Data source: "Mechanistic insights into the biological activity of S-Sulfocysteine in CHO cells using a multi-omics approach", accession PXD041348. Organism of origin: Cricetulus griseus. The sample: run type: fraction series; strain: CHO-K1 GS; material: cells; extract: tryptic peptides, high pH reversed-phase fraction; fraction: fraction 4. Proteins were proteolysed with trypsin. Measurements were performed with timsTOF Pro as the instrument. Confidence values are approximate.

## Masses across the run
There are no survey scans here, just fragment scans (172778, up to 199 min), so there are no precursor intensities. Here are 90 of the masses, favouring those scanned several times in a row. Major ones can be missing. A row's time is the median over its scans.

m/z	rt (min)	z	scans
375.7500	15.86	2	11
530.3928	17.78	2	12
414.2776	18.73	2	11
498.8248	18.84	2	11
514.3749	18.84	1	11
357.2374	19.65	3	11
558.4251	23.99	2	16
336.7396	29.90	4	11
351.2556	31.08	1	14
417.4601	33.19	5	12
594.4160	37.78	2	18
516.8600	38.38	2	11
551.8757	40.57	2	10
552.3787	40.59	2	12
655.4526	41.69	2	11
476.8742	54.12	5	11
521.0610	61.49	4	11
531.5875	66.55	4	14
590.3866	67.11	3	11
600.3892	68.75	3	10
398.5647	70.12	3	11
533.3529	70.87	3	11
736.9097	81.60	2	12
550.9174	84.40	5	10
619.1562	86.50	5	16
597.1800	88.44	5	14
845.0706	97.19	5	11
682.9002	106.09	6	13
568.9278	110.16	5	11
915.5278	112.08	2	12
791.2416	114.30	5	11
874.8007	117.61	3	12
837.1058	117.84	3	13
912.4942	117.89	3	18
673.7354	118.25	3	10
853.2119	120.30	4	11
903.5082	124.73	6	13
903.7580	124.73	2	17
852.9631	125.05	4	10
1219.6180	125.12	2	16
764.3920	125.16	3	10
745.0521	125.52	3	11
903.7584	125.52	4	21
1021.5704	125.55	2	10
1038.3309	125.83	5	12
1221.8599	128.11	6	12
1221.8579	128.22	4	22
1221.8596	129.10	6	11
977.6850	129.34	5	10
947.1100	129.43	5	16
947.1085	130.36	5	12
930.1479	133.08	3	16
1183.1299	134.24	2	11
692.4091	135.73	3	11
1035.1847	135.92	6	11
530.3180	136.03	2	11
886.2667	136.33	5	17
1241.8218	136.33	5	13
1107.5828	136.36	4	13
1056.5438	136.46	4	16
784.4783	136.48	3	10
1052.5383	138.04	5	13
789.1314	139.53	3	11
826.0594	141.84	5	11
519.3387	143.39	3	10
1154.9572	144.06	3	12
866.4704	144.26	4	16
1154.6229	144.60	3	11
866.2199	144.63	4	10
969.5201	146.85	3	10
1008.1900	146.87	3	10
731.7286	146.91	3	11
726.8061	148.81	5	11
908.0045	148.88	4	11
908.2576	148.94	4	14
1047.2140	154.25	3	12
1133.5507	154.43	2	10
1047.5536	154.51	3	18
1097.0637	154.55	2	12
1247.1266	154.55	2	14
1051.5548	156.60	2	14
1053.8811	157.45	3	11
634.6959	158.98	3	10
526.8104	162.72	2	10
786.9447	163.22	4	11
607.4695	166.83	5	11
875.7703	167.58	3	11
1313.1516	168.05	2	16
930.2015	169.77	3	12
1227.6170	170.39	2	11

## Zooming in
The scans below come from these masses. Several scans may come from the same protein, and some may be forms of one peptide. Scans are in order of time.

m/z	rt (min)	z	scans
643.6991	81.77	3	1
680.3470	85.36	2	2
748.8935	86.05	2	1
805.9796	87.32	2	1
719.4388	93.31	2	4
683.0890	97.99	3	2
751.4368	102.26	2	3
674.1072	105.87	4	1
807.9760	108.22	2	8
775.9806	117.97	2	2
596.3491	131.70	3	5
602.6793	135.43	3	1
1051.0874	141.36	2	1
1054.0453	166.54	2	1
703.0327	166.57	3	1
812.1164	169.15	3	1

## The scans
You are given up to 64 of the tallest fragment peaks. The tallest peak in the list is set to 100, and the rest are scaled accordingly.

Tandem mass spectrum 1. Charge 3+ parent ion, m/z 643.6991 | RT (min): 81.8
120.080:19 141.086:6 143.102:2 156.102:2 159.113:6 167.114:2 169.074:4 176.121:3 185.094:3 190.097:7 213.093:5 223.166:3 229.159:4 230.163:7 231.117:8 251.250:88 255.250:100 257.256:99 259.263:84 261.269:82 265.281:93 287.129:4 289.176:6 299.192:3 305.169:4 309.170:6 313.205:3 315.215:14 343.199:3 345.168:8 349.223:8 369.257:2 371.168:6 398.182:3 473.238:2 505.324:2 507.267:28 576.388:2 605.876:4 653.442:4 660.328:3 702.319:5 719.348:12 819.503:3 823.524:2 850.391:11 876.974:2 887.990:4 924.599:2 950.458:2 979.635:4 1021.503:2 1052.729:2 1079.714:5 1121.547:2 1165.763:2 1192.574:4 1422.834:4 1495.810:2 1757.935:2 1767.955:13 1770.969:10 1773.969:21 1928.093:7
Hits:
  [TMTpro]-K[TMTpro]ATAVMPDGQFR | medium, 65%
  none of these | very low, 35%
Peak assignments: 120.080 = imm F | 369.257 = b1++ | 507.267 = y4 | 605.876 = b6++ | 702.319 = y6-NH3 | 719.348 = y6 | 850.391 = y7 | 1079.714 = b5 | 1121.547 = y10 | 1192.574 = y11 | 1422.834 = b8

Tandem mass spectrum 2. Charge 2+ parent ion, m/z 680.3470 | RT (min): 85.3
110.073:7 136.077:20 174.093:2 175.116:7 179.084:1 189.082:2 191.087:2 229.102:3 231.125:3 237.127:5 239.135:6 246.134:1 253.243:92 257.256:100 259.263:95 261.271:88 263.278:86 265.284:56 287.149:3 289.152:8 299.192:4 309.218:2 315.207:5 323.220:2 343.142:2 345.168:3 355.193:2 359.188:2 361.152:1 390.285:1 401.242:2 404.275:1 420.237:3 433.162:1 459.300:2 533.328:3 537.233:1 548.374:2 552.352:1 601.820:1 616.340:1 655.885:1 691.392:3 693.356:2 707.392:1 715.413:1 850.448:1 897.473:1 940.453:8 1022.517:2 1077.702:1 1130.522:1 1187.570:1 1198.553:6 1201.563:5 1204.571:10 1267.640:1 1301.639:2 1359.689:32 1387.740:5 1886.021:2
Hits:
  [TMTpro]-DIC[Carbamidomethyl]LSEYR | fairly high, 90%
Peak assignments: 136.077 = imm Y | 175.116 = y1 | 420.237 = b1 | 533.328 = b2 | 537.233 = y4-NH3 | 693.356 = b3 | 940.453 = y7 | 1022.517 = b6 | 1359.689 = parent

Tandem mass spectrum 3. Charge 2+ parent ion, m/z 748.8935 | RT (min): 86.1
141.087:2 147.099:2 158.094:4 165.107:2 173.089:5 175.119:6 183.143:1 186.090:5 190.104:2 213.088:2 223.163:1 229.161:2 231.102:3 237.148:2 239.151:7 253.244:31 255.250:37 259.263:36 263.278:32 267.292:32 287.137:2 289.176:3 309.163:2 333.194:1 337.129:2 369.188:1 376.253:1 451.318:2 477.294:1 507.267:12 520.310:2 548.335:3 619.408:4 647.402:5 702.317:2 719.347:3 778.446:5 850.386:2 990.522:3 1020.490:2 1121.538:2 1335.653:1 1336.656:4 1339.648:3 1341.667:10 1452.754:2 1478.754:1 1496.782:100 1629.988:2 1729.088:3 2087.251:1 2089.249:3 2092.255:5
Hits:
  [TMTpro]-ATAVMPDGQFR | fairly high, 90%
Peak assignments: 158.094 = y1-NH3 | 175.119 = y1 | 376.253 = b1 | 477.294 = b2 | 507.267 = y4 | 548.335 = b3 | 619.408 = a4 | 647.402 = b4 | 702.317 = y6-NH3 | 719.347 = y6 | 778.446 = b5 | 850.386 = y7 | 990.522 = b7 | 1020.490 = y9 | 1121.538 = y10 | 1496.782 = parent

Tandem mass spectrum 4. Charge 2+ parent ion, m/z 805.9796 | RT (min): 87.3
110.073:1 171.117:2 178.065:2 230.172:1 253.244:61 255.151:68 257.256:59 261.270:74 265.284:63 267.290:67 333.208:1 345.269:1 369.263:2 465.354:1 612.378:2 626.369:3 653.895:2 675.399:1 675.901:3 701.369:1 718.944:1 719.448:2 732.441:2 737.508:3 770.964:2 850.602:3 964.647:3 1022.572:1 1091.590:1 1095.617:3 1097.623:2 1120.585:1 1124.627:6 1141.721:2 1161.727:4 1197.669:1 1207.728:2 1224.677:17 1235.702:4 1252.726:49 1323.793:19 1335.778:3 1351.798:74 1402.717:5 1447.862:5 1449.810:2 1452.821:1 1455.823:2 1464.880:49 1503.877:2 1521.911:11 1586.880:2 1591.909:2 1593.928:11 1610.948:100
Hits:
  [TMTpro]-K[TMTpro]LNC[Carbamidomethyl]QVIGA | high, 98%
Peak assignments: 737.508 = b1 | 850.602 = b2 | 964.647 = b3 | 1235.702 = b5-NH3 | 1252.726 = b5 | 1351.798 = b6 | 1447.862 = b7-NH3 | 1464.880 = b7 | 1503.877 = b8-H2O | 1521.911 = b8 | 1610.948 = parent

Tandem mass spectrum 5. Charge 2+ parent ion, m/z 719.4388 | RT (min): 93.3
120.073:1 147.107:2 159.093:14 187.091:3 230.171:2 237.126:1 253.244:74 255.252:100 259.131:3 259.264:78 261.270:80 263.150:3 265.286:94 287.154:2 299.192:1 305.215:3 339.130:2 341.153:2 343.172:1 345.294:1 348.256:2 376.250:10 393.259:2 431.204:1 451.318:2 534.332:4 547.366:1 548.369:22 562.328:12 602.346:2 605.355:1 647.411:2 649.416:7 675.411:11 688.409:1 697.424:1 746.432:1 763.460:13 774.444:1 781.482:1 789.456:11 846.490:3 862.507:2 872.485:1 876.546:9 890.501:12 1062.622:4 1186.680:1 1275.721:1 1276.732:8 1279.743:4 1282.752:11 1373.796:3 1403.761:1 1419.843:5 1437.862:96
Hits:
  [TMTpro]-AWINTPK[TMTpro] | high, 99%
Peak assignments: 159.093 = imm W | 305.215 = intact tag | 348.256 = a1 | 376.250 = b1 | 451.318 = y1 | 534.332 = a2 | 548.369 = y2 | 562.328 = b2 | 647.411 = a3 | 649.416 = y3 | 675.411 = b3 | 746.432 = y4-NH3 | 763.460 = y4 | 789.456 = b4 | 862.507 = a5 | 872.485 = b5-H2O | 876.546 = y5 | 890.501 = b5 | 1062.622 = y6 | 1437.862 = parent

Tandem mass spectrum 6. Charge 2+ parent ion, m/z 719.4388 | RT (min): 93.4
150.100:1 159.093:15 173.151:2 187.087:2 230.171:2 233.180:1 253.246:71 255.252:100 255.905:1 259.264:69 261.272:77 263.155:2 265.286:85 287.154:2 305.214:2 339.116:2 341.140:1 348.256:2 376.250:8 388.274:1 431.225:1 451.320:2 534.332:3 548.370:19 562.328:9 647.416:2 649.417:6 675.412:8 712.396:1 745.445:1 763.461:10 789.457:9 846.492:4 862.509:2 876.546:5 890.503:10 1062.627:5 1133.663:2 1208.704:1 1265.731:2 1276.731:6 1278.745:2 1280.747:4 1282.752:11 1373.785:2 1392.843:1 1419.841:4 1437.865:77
Same precursor as scan 5 and at about the same time. The peaks in common include scan 5's b4, b5, y1, y2, y3, y4, y5 and y6.
Hits:
  [TMTpro]-AWINTPK[TMTpro] | high, 99%
Peak assignments: 159.093 = imm W | 305.214 = intact tag | 348.256 = a1 | 376.250 = b1 | 451.320 = y1 | 534.332 = a2 | 548.370 = y2 | 562.328 = b2 | 647.416 = a3 | 649.417 = y3 | 675.412 = b3 | 745.445 = y4-H2O | 763.461 = y4 | 789.457 = b4 | 862.509 = a5 | 876.546 = y5 | 890.503 = b5 | 1062.627 = y6 | 1437.865 = parent

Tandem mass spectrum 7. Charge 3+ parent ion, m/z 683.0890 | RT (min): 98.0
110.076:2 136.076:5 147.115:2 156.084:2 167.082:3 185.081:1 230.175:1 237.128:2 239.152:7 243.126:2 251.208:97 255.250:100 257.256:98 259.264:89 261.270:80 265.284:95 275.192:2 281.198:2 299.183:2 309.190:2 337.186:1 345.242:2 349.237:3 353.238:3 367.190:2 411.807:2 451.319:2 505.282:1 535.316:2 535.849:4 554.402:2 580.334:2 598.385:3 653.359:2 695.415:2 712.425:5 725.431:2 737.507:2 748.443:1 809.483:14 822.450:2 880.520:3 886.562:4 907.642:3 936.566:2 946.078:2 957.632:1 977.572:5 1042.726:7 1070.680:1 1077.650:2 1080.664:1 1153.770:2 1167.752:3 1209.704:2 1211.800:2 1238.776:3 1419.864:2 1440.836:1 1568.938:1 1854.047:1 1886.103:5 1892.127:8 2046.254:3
Hits:
  [TMTpro]-K[TMTpro]IGYPAPNFK[TMTpro] | fairly high, 90%
Peak assignments: 136.076 = imm Y | 451.319 = y1 | 535.849 = b4++ | 598.385 = y2 | 695.415 = y3-NH3 | 712.425 = y3 | 725.431 = b8++ | 737.507 = b1 | 809.483 = y4 | 880.520 = y5 | 977.572 = y6 | 1070.680 = b4 | 1167.752 = b5 | 1238.776 = b6

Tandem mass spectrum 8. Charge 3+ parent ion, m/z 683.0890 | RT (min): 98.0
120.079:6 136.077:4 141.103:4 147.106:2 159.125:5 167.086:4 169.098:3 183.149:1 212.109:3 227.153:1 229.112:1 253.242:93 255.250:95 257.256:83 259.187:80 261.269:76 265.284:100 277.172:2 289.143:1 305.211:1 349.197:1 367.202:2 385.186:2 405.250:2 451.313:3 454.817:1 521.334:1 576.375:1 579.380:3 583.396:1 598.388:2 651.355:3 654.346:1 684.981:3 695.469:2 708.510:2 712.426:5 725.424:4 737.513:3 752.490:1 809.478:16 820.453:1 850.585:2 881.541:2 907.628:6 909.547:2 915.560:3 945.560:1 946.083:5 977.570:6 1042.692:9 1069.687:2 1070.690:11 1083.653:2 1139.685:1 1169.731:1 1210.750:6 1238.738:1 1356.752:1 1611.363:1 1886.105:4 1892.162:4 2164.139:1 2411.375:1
Same precursor as scan 7 and at about the same time. Recurring here: that scan's b1, b4, y1, y2, y3, y4 and y6.
Hits:
  [TMTpro]-K[TMTpro]IGYPAPNFK[TMTpro] | fairly high, 90%
Peak assignments: 120.079 = imm F | 136.077 = imm Y | 305.211 = intact tag | 405.250 = y4++ | 451.313 = y1 | 598.388 = y2 | 712.426 = y3 | 737.513 = b1 | 809.478 = y4 | 850.585 = b2 | 907.628 = b3 | 977.570 = y6 | 1042.692 = a4 | 1070.690 = b4

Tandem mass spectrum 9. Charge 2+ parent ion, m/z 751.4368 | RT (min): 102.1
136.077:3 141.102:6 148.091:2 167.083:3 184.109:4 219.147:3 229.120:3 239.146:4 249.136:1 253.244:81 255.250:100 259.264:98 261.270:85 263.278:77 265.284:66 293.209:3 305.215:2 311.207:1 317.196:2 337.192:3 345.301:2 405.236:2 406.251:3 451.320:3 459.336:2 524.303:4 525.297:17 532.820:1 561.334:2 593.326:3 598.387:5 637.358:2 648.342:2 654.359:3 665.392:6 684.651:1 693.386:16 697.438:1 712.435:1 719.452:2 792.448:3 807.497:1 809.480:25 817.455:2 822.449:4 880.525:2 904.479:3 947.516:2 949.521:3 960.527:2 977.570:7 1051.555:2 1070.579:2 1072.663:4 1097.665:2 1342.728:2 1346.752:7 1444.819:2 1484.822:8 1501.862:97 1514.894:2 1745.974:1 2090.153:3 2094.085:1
Relative to scan 7, this peptide measures about 545.39 Da lighter. Recurring here: scan 7's y1, y2, y3, y4, y5 and y6. Moved by the same mass: scan 7's b4 to 525.297 (b2 here), b6 to 693.386 (b4 here).
Hits:
  [TMTpro]-GYPAPNFK[TMTpro] | fairly high, 90%
Peak assignments: 136.077 = imm Y | 305.215 = intact tag | 451.320 = y1 | 525.297 = b2 | 598.387 = y2 | 665.392 = a4 | 693.386 = b4 | 712.435 = y3 | 792.448 = y4-NH3 | 809.480 = y4 | 880.525 = y5 | 904.479 = b6 | 977.570 = y6 | 1051.555 = b7 | 1501.862 = parent

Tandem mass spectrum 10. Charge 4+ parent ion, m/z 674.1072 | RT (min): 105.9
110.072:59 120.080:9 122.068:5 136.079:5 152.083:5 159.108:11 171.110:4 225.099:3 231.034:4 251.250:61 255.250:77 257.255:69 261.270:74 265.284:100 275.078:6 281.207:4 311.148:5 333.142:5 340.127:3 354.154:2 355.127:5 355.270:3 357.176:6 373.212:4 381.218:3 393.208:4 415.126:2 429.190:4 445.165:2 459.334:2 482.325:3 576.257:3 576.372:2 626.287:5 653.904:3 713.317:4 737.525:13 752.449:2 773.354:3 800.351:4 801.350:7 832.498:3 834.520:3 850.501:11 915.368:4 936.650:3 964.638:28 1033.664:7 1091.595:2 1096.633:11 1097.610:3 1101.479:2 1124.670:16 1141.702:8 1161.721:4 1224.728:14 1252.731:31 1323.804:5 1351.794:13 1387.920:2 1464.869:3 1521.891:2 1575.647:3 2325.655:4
Relative to scan 4, the neutral mass is about 1082.46 Da heavier. Recurring here: scan 4's b1, b3, b5, b6, b7 and b8.
Hits:
  [TMTpro]-K[TMTpro]LNC[Carbamidomethyl]QVIGASVDSHFC[Carbamidomethyl]HL | high, 99%
Peak assignments: 110.072 = imm H | 120.080 = imm F | 429.190 = y3 | 445.165 = HFC[Carbamidomethyl] internal | 576.257 = y4 | 713.317 = y5 | 737.525 = b1 | 752.449 = b8-H2O++ | 800.351 = y6 | 915.368 = y7 | 936.650 = a3 | 964.638 = b3 | 1101.479 = y9 | 1124.670 = b4 | 1224.728 = a5 | 1252.731 = b5 | 1323.804 = a6 | 1351.794 = b6 | 1464.869 = b7 | 1521.891 = b8

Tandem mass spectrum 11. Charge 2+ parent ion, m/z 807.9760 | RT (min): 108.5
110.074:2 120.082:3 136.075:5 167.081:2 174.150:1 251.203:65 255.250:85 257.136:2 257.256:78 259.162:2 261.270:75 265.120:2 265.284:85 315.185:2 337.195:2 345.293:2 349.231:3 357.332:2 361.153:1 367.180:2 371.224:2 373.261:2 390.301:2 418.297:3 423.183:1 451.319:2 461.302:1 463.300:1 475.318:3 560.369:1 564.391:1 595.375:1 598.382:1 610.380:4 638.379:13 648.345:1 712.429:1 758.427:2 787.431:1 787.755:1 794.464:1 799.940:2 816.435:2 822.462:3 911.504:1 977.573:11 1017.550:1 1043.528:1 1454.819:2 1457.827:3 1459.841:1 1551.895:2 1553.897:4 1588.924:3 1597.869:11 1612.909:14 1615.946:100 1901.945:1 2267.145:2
Relative to scan 9, the neutral mass is about 113.08 Da heavier. Recurring here: that scan's y1, y2, y3 and y6. Moved by the same mass: scan 9's b2 to 638.379 (b3 here), b6 to 1017.550 (b7 here).
Hits:
  [TMTpro]-IGYPAPNFK[TMTpro] | fairly high, 90%
Peak assignments: 120.082 = imm F | 136.075 = imm Y | 390.301 = a1 | 418.297 = b1 | 451.319 = y1 | 475.318 = b2 | 598.382 = y2 | 610.380 = a3 | 638.379 = b3 | 712.429 = y3 | 977.573 = y6 | 1017.550 = b7

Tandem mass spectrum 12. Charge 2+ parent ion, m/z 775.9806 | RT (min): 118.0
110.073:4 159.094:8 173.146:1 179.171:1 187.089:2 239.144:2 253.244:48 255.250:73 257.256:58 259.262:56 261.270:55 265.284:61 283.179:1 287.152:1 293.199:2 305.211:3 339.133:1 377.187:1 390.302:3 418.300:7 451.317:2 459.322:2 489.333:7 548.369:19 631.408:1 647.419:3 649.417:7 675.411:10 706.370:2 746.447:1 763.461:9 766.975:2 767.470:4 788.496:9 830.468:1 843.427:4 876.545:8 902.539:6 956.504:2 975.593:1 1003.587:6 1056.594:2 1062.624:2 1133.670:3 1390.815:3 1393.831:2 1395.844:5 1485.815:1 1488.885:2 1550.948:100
Against scan 5, this peptide measures about 113.08 Da heavier. The peaks in common include scan 5's y1, y2, y3, y4, y5 and y6. Shifted by that mass: scan 5's b1 to 489.333 (b2 here), b2 to 675.411 (b3 here), b3 to 788.496 (b4 here), b4 to 902.539 (b5 here), b5 to 1003.587 (b6 here).
Hits:
  [TMTpro]-LAWINTPK[TMTpro] | high, 99%
Peak assignments: 159.094 = imm W | 305.211 = intact tag | 390.302 = a1 | 418.300 = b1 | 451.317 = y1 | 489.333 = b2 | 548.369 = y2 | 631.408 = y3-H2O | 647.419 = a3 | 649.417 = y3 | 675.411 = b3 | 763.461 = y4 | 766.975 = parent-H2O++ | 767.470 = parent-NH3++ | 788.496 = b4 | 876.545 = y5 | 902.539 = b5 | 975.593 = a6 | 1003.587 = b6 | 1062.624 = y6 | 1133.670 = y7 | 1550.948 = parent

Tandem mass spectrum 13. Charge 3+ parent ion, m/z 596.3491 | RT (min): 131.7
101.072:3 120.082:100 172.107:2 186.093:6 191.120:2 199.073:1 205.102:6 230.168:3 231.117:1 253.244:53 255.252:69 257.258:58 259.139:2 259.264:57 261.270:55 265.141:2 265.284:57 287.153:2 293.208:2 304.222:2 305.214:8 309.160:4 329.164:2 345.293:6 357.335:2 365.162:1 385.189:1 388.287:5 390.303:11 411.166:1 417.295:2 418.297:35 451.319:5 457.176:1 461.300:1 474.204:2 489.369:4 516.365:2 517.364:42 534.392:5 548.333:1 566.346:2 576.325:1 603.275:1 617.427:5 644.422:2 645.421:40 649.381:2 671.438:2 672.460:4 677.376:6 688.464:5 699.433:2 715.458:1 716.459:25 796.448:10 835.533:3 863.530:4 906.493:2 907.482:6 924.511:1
Hits:
  [TMTpro]-LVQAFQFT[Dehydrated]DK[TMTpro] | medium, 80%
  [TMTpro]-LVQAFQFTD[Dehydrated]K[TMTpro] | very low, 5%
Peak assignments (first sequence): 101.072 = imm Q | 120.082 = imm F | 305.214 = intact tag | 390.303 = a1 | 418.297 = b1 | 451.319 = y1 | 489.369 = a2 | 517.364 = b2 | 548.333 = y2-H2O | 566.346 = y2 | 617.427 = a3 | 645.421 = b3 | 649.381 = y3 | 688.464 = a4 | 699.433 = b4-NH3 | 716.459 = b4 | 796.448 = y4 | 835.533 = a5 | 863.530 = b5 | 906.493 = y5-H2O | 907.482 = y5-NH3 | 924.511 = y5

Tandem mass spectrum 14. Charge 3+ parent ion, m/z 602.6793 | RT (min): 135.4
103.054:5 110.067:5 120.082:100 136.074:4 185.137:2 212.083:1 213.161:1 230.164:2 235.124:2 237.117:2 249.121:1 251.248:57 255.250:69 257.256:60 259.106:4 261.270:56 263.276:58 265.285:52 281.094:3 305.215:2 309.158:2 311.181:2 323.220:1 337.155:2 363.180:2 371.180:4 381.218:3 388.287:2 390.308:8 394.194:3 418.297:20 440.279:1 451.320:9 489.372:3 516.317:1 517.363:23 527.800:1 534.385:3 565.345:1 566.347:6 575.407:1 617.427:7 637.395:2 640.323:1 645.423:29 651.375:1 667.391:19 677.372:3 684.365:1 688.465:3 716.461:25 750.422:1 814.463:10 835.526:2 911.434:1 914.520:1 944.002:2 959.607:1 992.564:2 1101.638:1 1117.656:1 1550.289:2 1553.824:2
Hits:
  [TMTpro]-LVQAFQ[Deamidated]FTDK[TMTpro] | fairly high, 95%
Peak assignments: 120.082 = imm F | 305.215 = intact tag | 390.308 = a1 | 418.297 = b1 | 451.320 = y1 | 489.372 = a2 | 517.363 = b2 | 566.347 = y2 | 617.427 = a3 | 645.423 = b3 | 667.391 = y3 | 688.465 = a4 | 716.461 = b4 | 814.463 = y4 | 992.564 = b6

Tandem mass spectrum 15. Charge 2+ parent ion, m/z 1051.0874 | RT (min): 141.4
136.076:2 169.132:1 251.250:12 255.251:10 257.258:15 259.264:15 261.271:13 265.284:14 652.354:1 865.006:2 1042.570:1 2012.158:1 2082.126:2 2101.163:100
Hits:
  [TMTpro]-SPYNYLQVAYFK[TMTpro] | low, 60%
  none of these | low, 40%
Peak assignments: 136.076 = imm Y | 652.354 = b3 | 1042.570 = b6 | 2101.163 = parent

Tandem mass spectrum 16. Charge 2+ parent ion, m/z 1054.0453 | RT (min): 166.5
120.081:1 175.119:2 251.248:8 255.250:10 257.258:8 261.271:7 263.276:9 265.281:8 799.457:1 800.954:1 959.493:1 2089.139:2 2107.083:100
Hits:
  [TMTpro]-FTFVC[Carbamidomethyl]PTEIIAFSDR | low, 60%
  none of these | low, 40%
Peak assignments: 120.081 = imm F | 175.119 = y1 | 799.457 = b4 | 959.493 = b5 | 2107.083 = parent

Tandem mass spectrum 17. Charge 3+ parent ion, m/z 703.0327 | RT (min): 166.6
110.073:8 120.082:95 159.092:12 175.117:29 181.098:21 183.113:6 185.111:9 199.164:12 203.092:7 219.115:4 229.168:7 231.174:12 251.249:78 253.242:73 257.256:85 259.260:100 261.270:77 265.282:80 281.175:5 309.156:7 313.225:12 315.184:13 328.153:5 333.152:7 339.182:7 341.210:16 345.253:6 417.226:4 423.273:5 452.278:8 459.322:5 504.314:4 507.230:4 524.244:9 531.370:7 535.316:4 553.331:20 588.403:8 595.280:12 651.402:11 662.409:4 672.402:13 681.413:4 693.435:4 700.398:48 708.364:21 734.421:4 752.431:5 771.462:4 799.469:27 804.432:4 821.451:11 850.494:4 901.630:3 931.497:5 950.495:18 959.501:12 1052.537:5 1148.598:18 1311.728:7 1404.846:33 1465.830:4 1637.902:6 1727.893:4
Hits:
  [TMTpro]-FTFVC[Carbamidomethyl]PTEIIAFSDR | high, 99%
Peak assignments: 120.082 = imm F | 175.117 = y1 | 452.278 = b1 | 524.244 = y4 | 535.316 = b2-H2O | 553.331 = b2 | 595.280 = y5 | 672.402 = a3 | 700.398 = b3 | 708.364 = y6 | 799.469 = b4 | 804.432 = y7-NH3 | 821.451 = y7 | 931.497 = a5 | 950.495 = y8 | 959.501 = b5 | 1148.598 = y10

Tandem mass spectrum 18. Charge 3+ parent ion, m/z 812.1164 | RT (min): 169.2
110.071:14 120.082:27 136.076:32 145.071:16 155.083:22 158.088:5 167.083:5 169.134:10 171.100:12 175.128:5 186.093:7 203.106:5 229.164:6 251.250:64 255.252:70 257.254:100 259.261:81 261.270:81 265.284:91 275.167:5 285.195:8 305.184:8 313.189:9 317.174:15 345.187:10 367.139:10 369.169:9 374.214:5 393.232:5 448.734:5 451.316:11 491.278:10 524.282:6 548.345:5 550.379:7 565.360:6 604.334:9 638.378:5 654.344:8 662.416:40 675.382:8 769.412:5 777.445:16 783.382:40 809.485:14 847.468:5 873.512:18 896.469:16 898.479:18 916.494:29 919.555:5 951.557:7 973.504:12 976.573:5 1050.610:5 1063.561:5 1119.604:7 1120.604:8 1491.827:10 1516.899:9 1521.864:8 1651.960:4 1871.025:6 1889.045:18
Hits: unidentified

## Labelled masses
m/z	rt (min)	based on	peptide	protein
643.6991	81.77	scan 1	[TMTpro]-K[TMTpro]ATAVMPDGQFR (uncertain)	PRDX1, if the peptide is right
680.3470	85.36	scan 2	[TMTpro]-DIC[Carbamidomethyl]LSEYR	PRDX1
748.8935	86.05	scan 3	[TMTpro]-ATAVMPDGQFR	PRDX1
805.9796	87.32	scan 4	[TMTpro]-K[TMTpro]LNC[Carbamidomethyl]QVIGA	PRDX1
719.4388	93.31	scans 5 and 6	[TMTpro]-AWINTPK[TMTpro]	PRDX1
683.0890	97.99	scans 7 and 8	[TMTpro]-K[TMTpro]IGYPAPNFK[TMTpro]	PRDX1
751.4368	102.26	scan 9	[TMTpro]-GYPAPNFK[TMTpro]	PRDX1
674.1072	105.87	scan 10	[TMTpro]-K[TMTpro]LNC[Carbamidomethyl]QVIGASVDSHFC[Carbamidomethyl]HL	PRDX1
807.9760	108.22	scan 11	[TMTpro]-IGYPAPNFK[TMTpro]	PRDX1
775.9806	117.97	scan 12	[TMTpro]-LAWINTPK[TMTpro]	PRDX1
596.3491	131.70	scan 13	[TMTpro]-LVQAFQFT[Dehydrated]DK[TMTpro] (site uncertain)	PRDX1
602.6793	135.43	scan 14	[TMTpro]-LVQAFQ[Deamidated]FTDK[TMTpro]	PRDX1
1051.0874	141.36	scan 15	[TMTpro]-SPYNYLQVAYFK[TMTpro] (uncertain)	P3h1, if the peptide is right
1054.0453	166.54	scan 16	[TMTpro]-FTFVC[Carbamidomethyl]PTEIIAFSDR (uncertain)	PRDX1, if the peptide is right
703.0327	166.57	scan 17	[TMTpro]-FTFVC[Carbamidomethyl]PTEIIAFSDR	PRDX1
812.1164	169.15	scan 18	no label	-

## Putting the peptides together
- Scans 2, 3, 4, 5, 6, 7, 8, 9, 10, 11, 12, 13, 14 and 17: 11 peptides of Peroxiredoxin-1 (PRDX1, Q9JKY1). These scans cover residues 7-35, 48-62, 68-92 and 159-168 of its 199 residues. Scans 1 and 16 may belong here too.